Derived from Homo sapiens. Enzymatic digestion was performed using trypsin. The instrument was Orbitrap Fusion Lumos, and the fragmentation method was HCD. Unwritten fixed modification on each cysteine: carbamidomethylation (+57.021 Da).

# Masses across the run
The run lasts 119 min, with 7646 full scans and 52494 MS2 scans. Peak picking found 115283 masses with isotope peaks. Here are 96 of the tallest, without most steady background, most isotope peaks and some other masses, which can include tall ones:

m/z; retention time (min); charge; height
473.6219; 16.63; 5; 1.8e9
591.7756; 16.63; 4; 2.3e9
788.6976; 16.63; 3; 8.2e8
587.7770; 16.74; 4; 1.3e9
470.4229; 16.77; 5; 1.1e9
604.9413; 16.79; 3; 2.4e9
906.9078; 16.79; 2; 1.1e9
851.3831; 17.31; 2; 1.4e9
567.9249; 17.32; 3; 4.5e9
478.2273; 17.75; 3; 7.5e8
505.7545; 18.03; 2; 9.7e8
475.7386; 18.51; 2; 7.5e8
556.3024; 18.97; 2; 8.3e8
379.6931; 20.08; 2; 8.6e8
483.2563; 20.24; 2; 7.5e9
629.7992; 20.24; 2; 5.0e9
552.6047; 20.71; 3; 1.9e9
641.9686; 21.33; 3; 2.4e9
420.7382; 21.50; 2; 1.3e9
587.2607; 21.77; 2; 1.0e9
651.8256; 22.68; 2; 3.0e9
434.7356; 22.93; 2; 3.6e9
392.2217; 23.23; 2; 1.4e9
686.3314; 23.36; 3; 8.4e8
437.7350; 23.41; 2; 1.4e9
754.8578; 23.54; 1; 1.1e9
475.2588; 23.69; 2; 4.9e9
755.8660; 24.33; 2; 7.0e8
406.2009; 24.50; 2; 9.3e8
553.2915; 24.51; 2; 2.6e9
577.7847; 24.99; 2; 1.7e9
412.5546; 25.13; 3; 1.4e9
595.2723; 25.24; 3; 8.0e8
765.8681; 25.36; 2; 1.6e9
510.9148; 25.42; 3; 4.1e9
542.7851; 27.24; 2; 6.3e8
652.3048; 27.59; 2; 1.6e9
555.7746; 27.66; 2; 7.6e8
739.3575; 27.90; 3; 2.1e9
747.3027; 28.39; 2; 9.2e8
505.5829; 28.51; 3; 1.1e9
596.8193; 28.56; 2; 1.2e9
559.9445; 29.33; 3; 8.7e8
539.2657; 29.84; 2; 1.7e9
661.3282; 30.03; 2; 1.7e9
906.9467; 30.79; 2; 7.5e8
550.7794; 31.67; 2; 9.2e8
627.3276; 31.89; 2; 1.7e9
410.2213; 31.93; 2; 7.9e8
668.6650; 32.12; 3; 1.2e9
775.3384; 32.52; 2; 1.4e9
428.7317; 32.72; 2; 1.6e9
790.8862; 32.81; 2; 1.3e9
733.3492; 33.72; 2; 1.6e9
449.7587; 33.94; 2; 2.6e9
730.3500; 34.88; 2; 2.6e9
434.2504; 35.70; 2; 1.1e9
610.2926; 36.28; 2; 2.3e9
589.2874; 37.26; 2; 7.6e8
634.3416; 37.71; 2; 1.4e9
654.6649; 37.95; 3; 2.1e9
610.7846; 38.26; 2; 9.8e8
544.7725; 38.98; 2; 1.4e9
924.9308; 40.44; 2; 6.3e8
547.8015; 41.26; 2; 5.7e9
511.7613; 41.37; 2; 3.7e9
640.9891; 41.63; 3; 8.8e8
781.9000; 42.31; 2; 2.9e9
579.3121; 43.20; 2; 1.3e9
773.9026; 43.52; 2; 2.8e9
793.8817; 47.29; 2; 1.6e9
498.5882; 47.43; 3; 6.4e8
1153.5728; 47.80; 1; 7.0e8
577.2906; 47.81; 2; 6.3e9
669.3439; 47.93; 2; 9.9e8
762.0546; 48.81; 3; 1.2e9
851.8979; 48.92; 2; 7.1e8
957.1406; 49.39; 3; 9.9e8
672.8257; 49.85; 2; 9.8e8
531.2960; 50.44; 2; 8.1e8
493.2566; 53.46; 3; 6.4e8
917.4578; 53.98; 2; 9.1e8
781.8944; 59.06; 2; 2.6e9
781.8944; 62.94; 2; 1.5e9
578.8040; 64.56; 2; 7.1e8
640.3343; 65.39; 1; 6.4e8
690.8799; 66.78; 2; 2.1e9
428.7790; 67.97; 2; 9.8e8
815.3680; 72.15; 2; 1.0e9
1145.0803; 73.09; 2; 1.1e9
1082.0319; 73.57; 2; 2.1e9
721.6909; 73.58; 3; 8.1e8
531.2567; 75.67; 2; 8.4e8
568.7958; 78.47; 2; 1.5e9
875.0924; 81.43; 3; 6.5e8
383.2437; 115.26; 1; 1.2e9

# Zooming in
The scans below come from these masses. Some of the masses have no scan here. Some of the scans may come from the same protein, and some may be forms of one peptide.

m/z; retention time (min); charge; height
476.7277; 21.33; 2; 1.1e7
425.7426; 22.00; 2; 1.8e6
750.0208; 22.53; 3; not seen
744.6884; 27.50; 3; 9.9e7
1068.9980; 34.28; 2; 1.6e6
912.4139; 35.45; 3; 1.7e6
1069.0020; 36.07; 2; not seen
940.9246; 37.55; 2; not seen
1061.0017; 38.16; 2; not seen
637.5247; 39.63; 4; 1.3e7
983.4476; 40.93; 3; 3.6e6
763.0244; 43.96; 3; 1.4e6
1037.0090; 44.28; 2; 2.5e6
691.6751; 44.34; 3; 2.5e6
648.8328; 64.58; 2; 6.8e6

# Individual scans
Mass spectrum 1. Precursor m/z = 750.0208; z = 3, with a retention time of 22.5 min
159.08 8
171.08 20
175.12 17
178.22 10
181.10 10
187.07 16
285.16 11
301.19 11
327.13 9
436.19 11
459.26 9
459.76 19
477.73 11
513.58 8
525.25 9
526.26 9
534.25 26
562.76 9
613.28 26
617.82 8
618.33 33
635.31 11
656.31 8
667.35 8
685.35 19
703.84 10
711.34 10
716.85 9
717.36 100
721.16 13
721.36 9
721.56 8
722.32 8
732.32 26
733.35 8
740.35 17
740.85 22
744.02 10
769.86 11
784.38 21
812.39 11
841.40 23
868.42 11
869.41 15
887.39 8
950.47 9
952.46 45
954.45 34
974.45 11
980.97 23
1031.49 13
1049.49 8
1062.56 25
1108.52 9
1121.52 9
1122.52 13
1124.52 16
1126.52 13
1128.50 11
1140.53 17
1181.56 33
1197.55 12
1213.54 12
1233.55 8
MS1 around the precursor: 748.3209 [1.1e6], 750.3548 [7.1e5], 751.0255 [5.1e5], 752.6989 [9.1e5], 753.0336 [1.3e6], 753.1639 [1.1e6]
Explained peaks: 784.38 -> y8; 841.40 -> y9 +G; 954.45 -> y10 +P(+15.99); 477.73 -> y10^2; 534.25 -> y11^2 +P(+15.99); 868.42 -> y18^2; 952.46 -> y20^2 +PA; 980.97 -> y21^2 +G; 1031.49 -> y22^2 +T; 187.07 -> b2 +GE; 1124.52 -> b12; 1181.56 -> b13 +G; 1049.49 -> y11-H2O; 525.25 -> y11-H2O^2; 327.13 -> b4-H2O; 159.08 -> a2; 744.02 -> p-H2O^3
Top candidate: GETGPAGRP(+15.99)GEVGP(+15.99)P(+15.99)GPP(+15.99)GP(+15.99)AGEK
Confidence in the match: long shot
Could also be: GETGPAGRP(+15.99)GEVGP(+15.99)P(+15.99)GP(+15.99)P(+15.99)GPAGEK [long shot]
These differ only in where the modification sits.

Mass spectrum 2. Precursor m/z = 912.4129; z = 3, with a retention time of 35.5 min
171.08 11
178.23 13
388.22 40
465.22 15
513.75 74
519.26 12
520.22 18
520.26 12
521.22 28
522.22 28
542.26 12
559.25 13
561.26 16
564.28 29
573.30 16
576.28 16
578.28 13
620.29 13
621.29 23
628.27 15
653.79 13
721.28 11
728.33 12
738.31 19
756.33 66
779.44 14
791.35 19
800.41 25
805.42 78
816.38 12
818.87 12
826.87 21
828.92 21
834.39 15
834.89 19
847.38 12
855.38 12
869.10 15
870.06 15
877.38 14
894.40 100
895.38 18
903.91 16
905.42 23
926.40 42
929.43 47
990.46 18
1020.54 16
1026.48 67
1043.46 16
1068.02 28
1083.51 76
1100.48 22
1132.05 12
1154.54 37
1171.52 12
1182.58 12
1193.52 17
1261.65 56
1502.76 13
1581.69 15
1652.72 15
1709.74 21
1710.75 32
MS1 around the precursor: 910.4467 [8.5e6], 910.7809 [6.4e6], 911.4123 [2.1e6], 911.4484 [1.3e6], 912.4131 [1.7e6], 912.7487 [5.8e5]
Explained peaks: 388.22 -> y4; 573.30 -> y6 +GQ; 816.38 -> y9 +GAD; 929.43 -> y10 +P(+15.99); 465.22 -> y10^2; 1026.48 -> y11 +P; 513.75 -> y11^2; 1083.51 -> y12 +G; 542.26 -> y12^2; 1154.54 -> y13 +A; 905.42 -> y20^2; 990.46 -> y22^2 +P(+15.99)G; 756.33 -> b8; 926.40 -> b10 +P(+15.99)G; 1193.52 -> b13 +PP(+15.99)G; 653.79 -> b14^2 +P(+15.99); 1581.69 -> b17 +AGF; 791.35 -> b17^2; 1652.72 -> b18 +A; 826.87 -> b18^2; 1709.74 -> b19 +G; 855.38 -> b19^2; 903.91 -> b20^2 +P; 738.31 -> b8-H2O; 895.38 -> b20-NH3^2; 728.33 -> a8; 171.08 -> int P(+15.99)G; 559.25 -> int P(+15.99)GP(+15.99)AGF; 628.27 -> int P(+15.99)GDRGE; 1710.75 -> b19 13C
Top candidate: GAP(+15.99)GDRGEP(+15.99)GPP(+15.99)GP(+15.99)AGFAGPP(+15.99)GADGQP(+15.99)GAK
Confidence in the match: long shot

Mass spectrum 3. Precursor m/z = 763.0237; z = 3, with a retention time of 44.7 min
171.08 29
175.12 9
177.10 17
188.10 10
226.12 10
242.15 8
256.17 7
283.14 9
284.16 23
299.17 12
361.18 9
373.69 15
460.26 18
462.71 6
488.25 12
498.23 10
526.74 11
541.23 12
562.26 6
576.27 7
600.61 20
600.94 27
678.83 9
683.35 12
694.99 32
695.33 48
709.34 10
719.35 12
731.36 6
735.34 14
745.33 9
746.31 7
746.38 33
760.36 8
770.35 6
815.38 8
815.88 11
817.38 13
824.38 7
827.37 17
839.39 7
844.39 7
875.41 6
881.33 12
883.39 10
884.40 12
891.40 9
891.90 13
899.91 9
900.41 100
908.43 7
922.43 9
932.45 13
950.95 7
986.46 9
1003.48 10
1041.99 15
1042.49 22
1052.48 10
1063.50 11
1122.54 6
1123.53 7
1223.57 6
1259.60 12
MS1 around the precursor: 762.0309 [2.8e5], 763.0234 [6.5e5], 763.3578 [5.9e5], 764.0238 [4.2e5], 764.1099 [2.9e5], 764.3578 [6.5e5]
Explained peaks: 175.12 -> y1 +R; 361.18 -> y3 +GE; 576.27 -> y6 +GAS; 760.36 -> y8 +PS; 817.38 -> y9 +G; 815.38 -> y17^2; 900.41 -> y19^2 +P(+15.99)G; 1041.99 -> y22^2 +P(+15.99)GL; 694.99 -> y22^3; 488.25 -> b5; 891.40 -> y19-H2O^2; 891.90 -> y19-NH3^2; 177.10 -> a2; 460.26 -> a5; 283.14 -> int QGP; 284.16 -> int P(+15.99)GL; 299.17 -> int P(+15.99)GK; 695.33 -> y22^3 13C; 815.88 -> y17^2 13C; 1042.49 -> y22^2 13C
Top candidate: GFP(+15.99)GLP(+15.99)GP(+15.99)SGEP(+15.99)GKQGPSGASGER
Confidence in the match: long shot

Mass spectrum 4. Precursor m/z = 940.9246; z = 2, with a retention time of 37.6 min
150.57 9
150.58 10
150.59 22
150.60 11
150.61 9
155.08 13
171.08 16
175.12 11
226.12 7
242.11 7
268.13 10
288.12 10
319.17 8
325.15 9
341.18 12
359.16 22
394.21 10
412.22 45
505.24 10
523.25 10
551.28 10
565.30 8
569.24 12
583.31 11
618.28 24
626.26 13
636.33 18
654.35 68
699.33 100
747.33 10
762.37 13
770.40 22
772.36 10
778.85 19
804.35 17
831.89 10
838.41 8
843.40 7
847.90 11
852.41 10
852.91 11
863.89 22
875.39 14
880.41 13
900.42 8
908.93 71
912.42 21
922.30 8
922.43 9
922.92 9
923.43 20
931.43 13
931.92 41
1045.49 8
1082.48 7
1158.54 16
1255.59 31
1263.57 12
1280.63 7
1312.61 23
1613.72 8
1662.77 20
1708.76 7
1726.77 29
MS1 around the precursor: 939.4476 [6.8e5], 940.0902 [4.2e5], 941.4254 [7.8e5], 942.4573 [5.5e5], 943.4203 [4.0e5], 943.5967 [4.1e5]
Explained peaks: 175.12 -> y1 +R; 319.17 -> y3 +SG; 505.24 -> y5 +GE; 618.28 -> y6 +P(+15.99); 1255.59 -> y13; 1312.61 -> y14 +G; 778.85 -> y16^2 +PM(+15.99); 1613.72 -> y17 +G; 1726.77 -> y18 +P(+15.99); 863.89 -> y18^2; 912.42 -> y19^2 +P; 155.08 -> b2 +GP; 268.13 -> b3 +P(+15.99); 325.15 -> b4 +G; 569.24 -> b6 +PM(+15.99); 626.26 -> b7 +G; 1263.57 -> b14; 1662.77 -> y18-CH4SO; 1708.76 -> y18-H2O; 831.89 -> y18-CH4SO^2; 880.41 -> y19-CH4SO^2; 908.93 -> p-CH4SO^2; 931.92 -> p-H2O^2; 242.11 -> int AGP(+15.99); 412.22 -> int P(+15.99)GLAG
Top candidate: GPP(+15.99)GPM(+15.99)GP(+15.99)P(+15.99)GLAGP(+15.99)P(+15.99)GESGR
Confidence in the match: toss-up
Could also be: GPP(+15.99)GP(+15.99)MGP(+15.99)P(+15.99)GLAGP(+15.99)P(+15.99)GESGR [long shot]
These differ only in where the modification sits.

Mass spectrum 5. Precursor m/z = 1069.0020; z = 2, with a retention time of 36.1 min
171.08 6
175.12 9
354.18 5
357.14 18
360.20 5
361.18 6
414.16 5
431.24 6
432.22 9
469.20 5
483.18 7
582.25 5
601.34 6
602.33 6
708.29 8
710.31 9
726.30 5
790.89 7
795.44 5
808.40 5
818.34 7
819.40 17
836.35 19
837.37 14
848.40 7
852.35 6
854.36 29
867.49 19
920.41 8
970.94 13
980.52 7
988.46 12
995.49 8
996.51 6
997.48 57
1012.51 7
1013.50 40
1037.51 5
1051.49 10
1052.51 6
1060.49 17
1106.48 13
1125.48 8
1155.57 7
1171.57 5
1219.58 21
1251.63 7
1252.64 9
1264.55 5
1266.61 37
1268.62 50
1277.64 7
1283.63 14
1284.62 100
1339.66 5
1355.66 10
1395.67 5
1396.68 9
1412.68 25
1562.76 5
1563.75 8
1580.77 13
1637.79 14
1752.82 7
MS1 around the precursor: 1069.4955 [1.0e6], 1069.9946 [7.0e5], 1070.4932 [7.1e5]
Explained peaks: 175.12 -> y1 +R; 360.20 -> y3 +GQ; 431.24 -> y4 +A; 601.34 -> y6 +GI; 1012.51 -> y10; 1283.63 -> y13 +P(+15.99)GT; 726.30 -> b9; 854.36 -> b11 +GA; 1125.48 -> b14 +P(+15.99)GT; 995.49 -> y10-NH3; 1266.61 -> y13-NH3; 1562.76 -> y17-NH3; 988.46 -> y22-NH3^2; 483.18 -> b6-H2O; 708.29 -> b9-H2O; 836.35 -> b11-H2O; 1060.49 -> p-NH3^2; 357.14 -> int P(+15.99)GAD; 414.16 -> int P(+15.99)GADG; 469.20 -> int P(+15.99)GP(+15.99)QG; 1563.75 -> y17-NH3 13C
Top candidate: GSP(+15.99)GADGPAGAP(+15.99)GTP(+15.99)GP(+15.99)QGIAGQR
Confidence in the match: long shot

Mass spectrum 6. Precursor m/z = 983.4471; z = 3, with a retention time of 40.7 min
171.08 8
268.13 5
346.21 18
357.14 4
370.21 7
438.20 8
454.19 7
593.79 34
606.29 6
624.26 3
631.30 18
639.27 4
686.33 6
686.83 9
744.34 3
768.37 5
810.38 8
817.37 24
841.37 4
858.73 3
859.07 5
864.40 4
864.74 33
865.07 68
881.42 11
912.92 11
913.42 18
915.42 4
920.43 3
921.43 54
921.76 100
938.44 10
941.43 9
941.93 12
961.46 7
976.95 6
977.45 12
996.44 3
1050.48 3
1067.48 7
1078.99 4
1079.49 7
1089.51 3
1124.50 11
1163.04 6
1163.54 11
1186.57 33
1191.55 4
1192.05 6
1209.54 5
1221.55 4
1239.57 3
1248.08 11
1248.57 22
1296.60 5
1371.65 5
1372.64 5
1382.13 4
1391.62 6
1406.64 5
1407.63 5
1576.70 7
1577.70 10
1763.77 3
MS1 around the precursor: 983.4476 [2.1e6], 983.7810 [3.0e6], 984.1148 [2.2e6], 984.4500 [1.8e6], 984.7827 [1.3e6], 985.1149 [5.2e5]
Explained peaks: 346.21 -> y4; 631.30 -> y7 +P(+15.99)GD; 817.37 -> y9 +GE; 1186.57 -> y13; 593.79 -> y13^2; 1371.65 -> y15 +GQ; 686.33 -> y15^2; 864.40 -> y19^2; 912.92 -> y20^2 +P; 941.43 -> y21^2 +G; 976.95 -> y22^2 +A; 1050.48 -> y23^2 +F; 1078.99 -> y24^2 +G; 1163.04 -> y26^2 +PA; 1191.55 -> y27^2 +G; 1248.08 -> y28^2 +P(+15.99); 1296.60 -> y29^2 +P; 921.43 -> y31^3 +P(+15.99)G; 357.14 -> b4; 454.19 -> b5 +P; 624.26 -> b7 +P(+15.99)G; 996.44 -> b11; 1067.48 -> b12 +A; 1124.50 -> b13 +G; 1221.55 -> b14 +P; 1391.62 -> b16 +P(+15.99)G; 1577.70 -> b18 +AD; 1239.57 -> y28-NH3^2; 977.45 -> p-H2O^3; 268.13 -> int P(+15.99)GP; 370.21 -> int P(+15.99)GAK; 438.20 -> int P(+15.99)GPP(+15.99)G; 686.83 -> y15^2 13C; 913.42 -> y20^2 13C; 921.76 -> y31^3 13C; 941.93 -> y21^2 13C; 1079.49 -> y24^2 13C; 1163.54 -> y26^2 13C; 1192.05 -> y27^2 13C; 1248.57 -> y28^2 13C; 1372.64 -> y15 13C
Top candidate: GEP(+15.99)GPP(+15.99)GPAGFAGPP(+15.99)GADGQP(+15.99)GAKGEP(+15.99)GDAGAK
Confidence in the match: likely

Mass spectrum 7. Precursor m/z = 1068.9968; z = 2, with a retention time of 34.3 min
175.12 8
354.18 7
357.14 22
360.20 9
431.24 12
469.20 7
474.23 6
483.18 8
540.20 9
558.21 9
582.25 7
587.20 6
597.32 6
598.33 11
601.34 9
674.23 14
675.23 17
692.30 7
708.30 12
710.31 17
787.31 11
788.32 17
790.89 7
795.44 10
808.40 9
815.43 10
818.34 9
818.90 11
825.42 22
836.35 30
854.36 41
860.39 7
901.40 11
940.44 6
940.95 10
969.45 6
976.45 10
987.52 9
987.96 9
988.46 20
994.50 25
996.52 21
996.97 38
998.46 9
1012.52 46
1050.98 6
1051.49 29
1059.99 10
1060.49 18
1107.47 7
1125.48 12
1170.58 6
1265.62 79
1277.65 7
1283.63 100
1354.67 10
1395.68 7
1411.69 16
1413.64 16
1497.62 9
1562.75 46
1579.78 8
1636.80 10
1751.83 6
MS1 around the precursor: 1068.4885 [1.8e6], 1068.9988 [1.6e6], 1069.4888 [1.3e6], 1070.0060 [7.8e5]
Explained peaks: 175.12 -> y1 +R; 360.20 -> y3 +GQ; 431.24 -> y4 +A; 601.34 -> y6 +GI; 1012.52 -> y10; 1170.58 -> y12 +GT; 1283.63 -> y13 +P(+15.99); 1354.67 -> y14 +A; 1411.69 -> y15 +G; 1579.78 -> y17 +PA; 1636.80 -> y18 +G; 818.90 -> y18^2; 1751.83 -> y19 +D; 940.44 -> y21^2 +GA; 996.97 -> y22^2 +P(+15.99); 558.21 -> b7; 854.36 -> b11; 1125.48 -> b14 +P(+15.99)GT; 825.42 -> y8-NH3; 1265.62 -> y13-H2O; 1562.75 -> y17-NH3; 987.96 -> y22-H2O^2; 988.46 -> y22-NH3^2; 483.18 -> b6-H2O; 540.20 -> b7-H2O; 708.30 -> b9-H2O; 836.35 -> b11-H2O; 1107.47 -> b14-H2O; 1059.99 -> p-H2O^2; 357.14 -> int P(+15.99)GAD; 469.20 -> int P(+15.99)GP(+15.99)QG; 940.95 -> y21^2 13C; 1060.49 -> p-H2O^2 13C
Top candidate: GSP(+15.99)GADGPAGAP(+15.99)GTP(+15.99)GP(+15.99)QGIAGQR
Confidence in the match: likely

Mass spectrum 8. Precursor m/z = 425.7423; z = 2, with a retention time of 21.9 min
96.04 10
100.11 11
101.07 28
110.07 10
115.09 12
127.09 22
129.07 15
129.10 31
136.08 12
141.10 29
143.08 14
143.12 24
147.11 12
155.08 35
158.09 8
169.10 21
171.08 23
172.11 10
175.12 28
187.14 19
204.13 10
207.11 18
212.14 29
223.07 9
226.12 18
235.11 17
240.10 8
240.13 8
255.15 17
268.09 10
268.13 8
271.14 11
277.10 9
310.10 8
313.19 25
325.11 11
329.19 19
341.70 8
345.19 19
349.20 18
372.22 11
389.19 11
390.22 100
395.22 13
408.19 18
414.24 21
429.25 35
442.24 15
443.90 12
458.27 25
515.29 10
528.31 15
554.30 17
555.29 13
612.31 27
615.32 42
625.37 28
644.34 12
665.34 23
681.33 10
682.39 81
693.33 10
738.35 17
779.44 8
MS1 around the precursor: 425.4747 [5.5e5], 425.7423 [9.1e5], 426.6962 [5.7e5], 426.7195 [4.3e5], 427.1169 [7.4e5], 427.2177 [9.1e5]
Explained peaks: 147.11 -> y1 +K; 204.13 -> y2 +G; 372.22 -> y4 +PA; 429.25 -> y5 +G; 528.31 -> y6 +V; 625.37 -> y7 +P; 313.19 -> y7^2; 682.39 -> y8 +G; 341.70 -> y8^2; 779.44 -> y9 +P; 390.22 -> y9^2; 169.10 -> b2 +AP; 226.12 -> b3 +G; 129.10 -> y1-H2O; 141.10 -> a2
Top candidate: APGPVGPAGK
Confidence in the match: near certain

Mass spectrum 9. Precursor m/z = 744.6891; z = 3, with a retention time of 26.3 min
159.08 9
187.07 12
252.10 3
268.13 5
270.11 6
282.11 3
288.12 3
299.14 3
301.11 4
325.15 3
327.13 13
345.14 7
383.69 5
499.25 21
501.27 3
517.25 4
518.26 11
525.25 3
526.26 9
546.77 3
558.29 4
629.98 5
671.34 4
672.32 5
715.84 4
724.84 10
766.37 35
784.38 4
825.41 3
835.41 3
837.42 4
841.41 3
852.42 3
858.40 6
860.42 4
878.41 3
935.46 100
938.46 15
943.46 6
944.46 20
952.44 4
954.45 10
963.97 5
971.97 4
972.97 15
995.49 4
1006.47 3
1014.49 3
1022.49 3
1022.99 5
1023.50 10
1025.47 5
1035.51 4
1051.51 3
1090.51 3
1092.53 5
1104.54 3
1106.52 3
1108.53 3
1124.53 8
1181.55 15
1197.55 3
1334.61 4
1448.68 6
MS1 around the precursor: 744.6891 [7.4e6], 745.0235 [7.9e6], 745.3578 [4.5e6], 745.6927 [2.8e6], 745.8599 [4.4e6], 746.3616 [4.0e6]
Explained peaks: 501.27 -> y5; 558.29 -> y6 +G; 671.34 -> y7 +P(+15.99); 784.38 -> y8 +P(+15.99); 841.41 -> y9 +G; 954.45 -> y10 +P(+15.99); 1051.51 -> y11 +P; 526.26 -> y11^2; 1108.53 -> y12 +G; 860.42 -> y18^2; 944.46 -> y20^2 +PA; 972.97 -> y21^2 +G; 1023.50 -> y22^2 +T; 187.07 -> b2 +GE; 288.12 -> b3 +T; 345.14 -> b4 +G; 1025.47 -> b11; 1124.53 -> b12 +V; 1181.55 -> b13 +G; 1448.68 -> b16 +PP(+15.99)G; 724.84 -> b16^2; 766.37 -> y8-H2O; 383.69 -> y8-H2O^2; 517.25 -> y11-H2O^2; 1090.51 -> y12-H2O; 935.46 -> y20-H2O^2; 963.97 -> y21-H2O^2; 1014.49 -> y22-H2O^2; 270.11 -> b3-H2O; 327.13 -> b4-H2O; 878.41 -> b10-H2O; 1106.52 -> b12-H2O; 715.84 -> b16-H2O^2; 159.08 -> a2; 268.13 -> int GPP(+15.99); 325.15 -> int GPP(+15.99)G
Top candidate: GETGPAGRP(+15.99)GEVGPP(+15.99)GP(+15.99)P(+15.99)GPAGEK
Confidence in the match: toss-up
Could also be: GETGPAGRP(+15.99)GEVGP(+15.99)PGP(+15.99)P(+15.99)GPAGEK [long shot]
These differ only in where the modification sits.

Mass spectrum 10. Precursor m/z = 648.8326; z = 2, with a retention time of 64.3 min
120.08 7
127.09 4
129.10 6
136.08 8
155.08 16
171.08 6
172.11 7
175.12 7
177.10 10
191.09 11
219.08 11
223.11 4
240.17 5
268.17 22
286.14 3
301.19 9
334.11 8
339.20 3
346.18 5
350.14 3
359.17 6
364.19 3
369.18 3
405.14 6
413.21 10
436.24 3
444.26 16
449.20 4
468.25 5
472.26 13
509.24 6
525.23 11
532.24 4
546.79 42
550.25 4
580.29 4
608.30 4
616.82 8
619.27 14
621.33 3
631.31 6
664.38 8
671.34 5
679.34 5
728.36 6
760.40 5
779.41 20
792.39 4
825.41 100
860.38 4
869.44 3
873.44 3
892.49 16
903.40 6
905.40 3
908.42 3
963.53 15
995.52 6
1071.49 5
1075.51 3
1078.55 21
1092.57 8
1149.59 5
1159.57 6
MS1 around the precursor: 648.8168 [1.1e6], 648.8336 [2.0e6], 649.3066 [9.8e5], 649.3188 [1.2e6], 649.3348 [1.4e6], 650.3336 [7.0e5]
Explained peaks: 301.19 -> y3 +PGK; 671.34 -> y7; 728.36 -> y8 +G; 825.41 -> y9 +P; 413.21 -> y9^2; 995.52 -> y11 +GL; 1092.57 -> y12 +P; 546.79 -> y12^2; 359.17 -> b4; 472.26 -> b5 +L; 129.10 -> y1-H2O; 177.10 -> a2; 444.26 -> a5; 268.17 -> int PGL; 525.23 -> int PGPSGE; 120.08 -> F immonium
Top candidate: GFPGLPGPSGEPGK
Confidence in the match: near certain

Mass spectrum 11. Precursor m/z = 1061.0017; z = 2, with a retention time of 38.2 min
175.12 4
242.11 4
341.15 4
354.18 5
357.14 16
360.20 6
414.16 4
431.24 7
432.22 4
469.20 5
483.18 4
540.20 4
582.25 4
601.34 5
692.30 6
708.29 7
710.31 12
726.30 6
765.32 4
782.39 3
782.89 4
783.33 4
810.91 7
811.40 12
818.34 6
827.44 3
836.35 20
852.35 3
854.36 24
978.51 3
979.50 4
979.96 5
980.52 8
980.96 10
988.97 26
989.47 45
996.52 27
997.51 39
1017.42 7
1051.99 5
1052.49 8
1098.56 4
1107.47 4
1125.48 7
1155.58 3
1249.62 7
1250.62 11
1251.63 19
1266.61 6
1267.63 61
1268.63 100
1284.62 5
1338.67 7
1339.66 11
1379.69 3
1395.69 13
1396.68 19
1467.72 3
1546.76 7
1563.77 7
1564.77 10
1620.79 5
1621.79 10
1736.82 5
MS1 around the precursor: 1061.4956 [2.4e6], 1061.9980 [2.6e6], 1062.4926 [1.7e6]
Explained peaks: 175.12 -> y1 +R; 360.20 -> y3 +GQ; 431.24 -> y4 +A; 601.34 -> y6 +GI; 996.52 -> y10; 1267.63 -> y13 +P(+15.99)GT; 1338.67 -> y14 +A; 1395.69 -> y15 +G; 1563.77 -> y17 +PA; 782.39 -> y17^2; 1620.79 -> y18 +G; 810.91 -> y18^2; 988.97 -> y22^2; 726.30 -> b9; 783.33 -> b10 +G; 854.36 -> b11 +A; 1125.48 -> b14 +P(+15.99)GT; 979.50 -> y10-NH3; 1249.62 -> y13-H2O; 1250.62 -> y13-NH3; 1546.76 -> y17-NH3; 979.96 -> y22-H2O^2; 483.18 -> b6-H2O; 540.20 -> b7-H2O; 708.29 -> b9-H2O; 765.32 -> b10-H2O; 836.35 -> b11-H2O; 1107.47 -> b14-H2O; 1051.99 -> p-H2O^2; 1052.49 -> p-NH3^2; 242.11 -> int P(+15.99)GA; 341.15 -> int ADGP; 357.14 -> int P(+15.99)GAD; 414.16 -> int P(+15.99)GADG; 782.89 -> y17^2 13C; 811.40 -> y18^2 13C; 989.47 -> y22^2 13C; 1339.66 -> y14 13C; 1396.68 -> y15 13C; 1564.77 -> y17 13C; 1621.79 -> y18 13C
Top candidate: GSP(+15.99)GADGPAGAP(+15.99)GTP(+15.99)GPQGIAGQR
Confidence in the match: long shot

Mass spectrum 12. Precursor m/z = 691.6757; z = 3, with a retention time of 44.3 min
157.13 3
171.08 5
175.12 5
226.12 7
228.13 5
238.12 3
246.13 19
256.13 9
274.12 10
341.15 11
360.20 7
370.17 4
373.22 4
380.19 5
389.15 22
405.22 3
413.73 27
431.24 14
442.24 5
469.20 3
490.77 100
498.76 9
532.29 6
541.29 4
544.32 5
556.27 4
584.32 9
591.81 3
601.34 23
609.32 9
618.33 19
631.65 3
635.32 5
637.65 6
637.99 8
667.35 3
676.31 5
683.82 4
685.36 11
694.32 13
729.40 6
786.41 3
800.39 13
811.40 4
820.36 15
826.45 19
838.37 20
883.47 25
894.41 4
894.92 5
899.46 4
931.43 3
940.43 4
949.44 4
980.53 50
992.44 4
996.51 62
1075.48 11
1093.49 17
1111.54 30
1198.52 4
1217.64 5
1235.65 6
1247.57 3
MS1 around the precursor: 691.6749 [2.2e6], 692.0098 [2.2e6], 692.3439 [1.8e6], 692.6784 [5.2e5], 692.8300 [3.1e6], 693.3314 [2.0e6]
Explained peaks: 175.12 -> y1 +R; 360.20 -> y3 +GQ; 431.24 -> y4 +A; 544.32 -> y5 +I; 601.34 -> y6 +G; 729.40 -> y7 +Q; 826.45 -> y8 +P; 413.73 -> y8^2; 883.47 -> y9 +G; 442.24 -> y9^2; 980.53 -> y10 +P; 490.77 -> y10^2; 541.29 -> y11^2 +T; 1235.65 -> y13 +PG; 618.33 -> y13^2; 370.17 -> b5; 838.37 -> b11; 992.44 -> b13 +PG; 1093.49 -> b14 +T; 1247.57 -> b16 +PG; 584.32 -> y6-NH3; 405.22 -> y8-NH3^2; 532.29 -> y11-H2O^2; 1217.64 -> y13-H2O; 609.32 -> y13-H2O^2; 820.36 -> b11-H2O; 1075.48 -> b14-H2O; 226.12 -> int PQ; 238.12 -> int PGT-H2O; 256.13 -> int PGT; 341.15 -> int PGAD; 380.19 -> int PGPQ
Top candidate: GSPGADGPAGAPGTPGPQGIAGQR
Confidence in the match: near certain

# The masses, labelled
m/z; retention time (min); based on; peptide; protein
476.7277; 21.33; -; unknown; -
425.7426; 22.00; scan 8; APGPVGPAGK; COL1A1
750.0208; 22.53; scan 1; GETGPAGRP(+15.99)GEVGP(+15.99)P(+15.99)GPP(+15.99)GP(+15.99)AGEK (only a guess); COL1A1, if the peptide is right
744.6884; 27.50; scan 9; GETGPAGRP(+15.99)GEVGPP(+15.99)GP(+15.99)P(+15.99)GPAGEK (uncertain); COL1A1, if the peptide is right
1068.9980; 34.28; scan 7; GSP(+15.99)GADGPAGAP(+15.99)GTP(+15.99)GP(+15.99)QGIAGQR (uncertain); COL1A1, if the peptide is right
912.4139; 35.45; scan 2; GAP(+15.99)GDRGEP(+15.99)GPP(+15.99)GP(+15.99)AGFAGPP(+15.99)GADGQP(+15.99)GAK (only a guess); COL1A1, if the peptide is right
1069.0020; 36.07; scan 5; GSP(+15.99)GADGPAGAP(+15.99)GTP(+15.99)GP(+15.99)QGIAGQR (only a guess); COL1A1, if the peptide is right
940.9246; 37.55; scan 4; GPP(+15.99)GPM(+15.99)GP(+15.99)P(+15.99)GLAGP(+15.99)P(+15.99)GESGR (uncertain); COL1A1, if the peptide is right
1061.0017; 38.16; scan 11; GSP(+15.99)GADGPAGAP(+15.99)GTP(+15.99)GPQGIAGQR (only a guess); COL1A1, if the peptide is right
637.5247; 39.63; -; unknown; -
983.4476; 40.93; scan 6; GEP(+15.99)GPP(+15.99)GPAGFAGPP(+15.99)GADGQP(+15.99)GAKGEP(+15.99)GDAGAK (uncertain); COL1A1, if the peptide is right
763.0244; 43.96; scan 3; GFP(+15.99)GLP(+15.99)GP(+15.99)SGEP(+15.99)GKQGPSGASGER (only a guess); COL1A1, if the peptide is right
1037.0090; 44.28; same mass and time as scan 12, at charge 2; GSPGADGPAGAPGTPGPQGIAGQR; COL1A1
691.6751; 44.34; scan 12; GSPGADGPAGAPGTPGPQGIAGQR; COL1A1
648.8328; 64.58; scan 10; GFPGLPGPSGEPGK; COL1A1 (or a close relative)

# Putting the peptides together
- Scans 8, 10 and 12: 3 peptides of Collagen alpha-1(I) chain (COL1A1, P02452). These scans cover residues 935-958, 971-984 and 1053-1062 of its 1464 residues. 1 of the peptides could also come from a close relative. Scans 1, 2, 3, 4, 5, 6, 7, 9 and 11 may belong here too.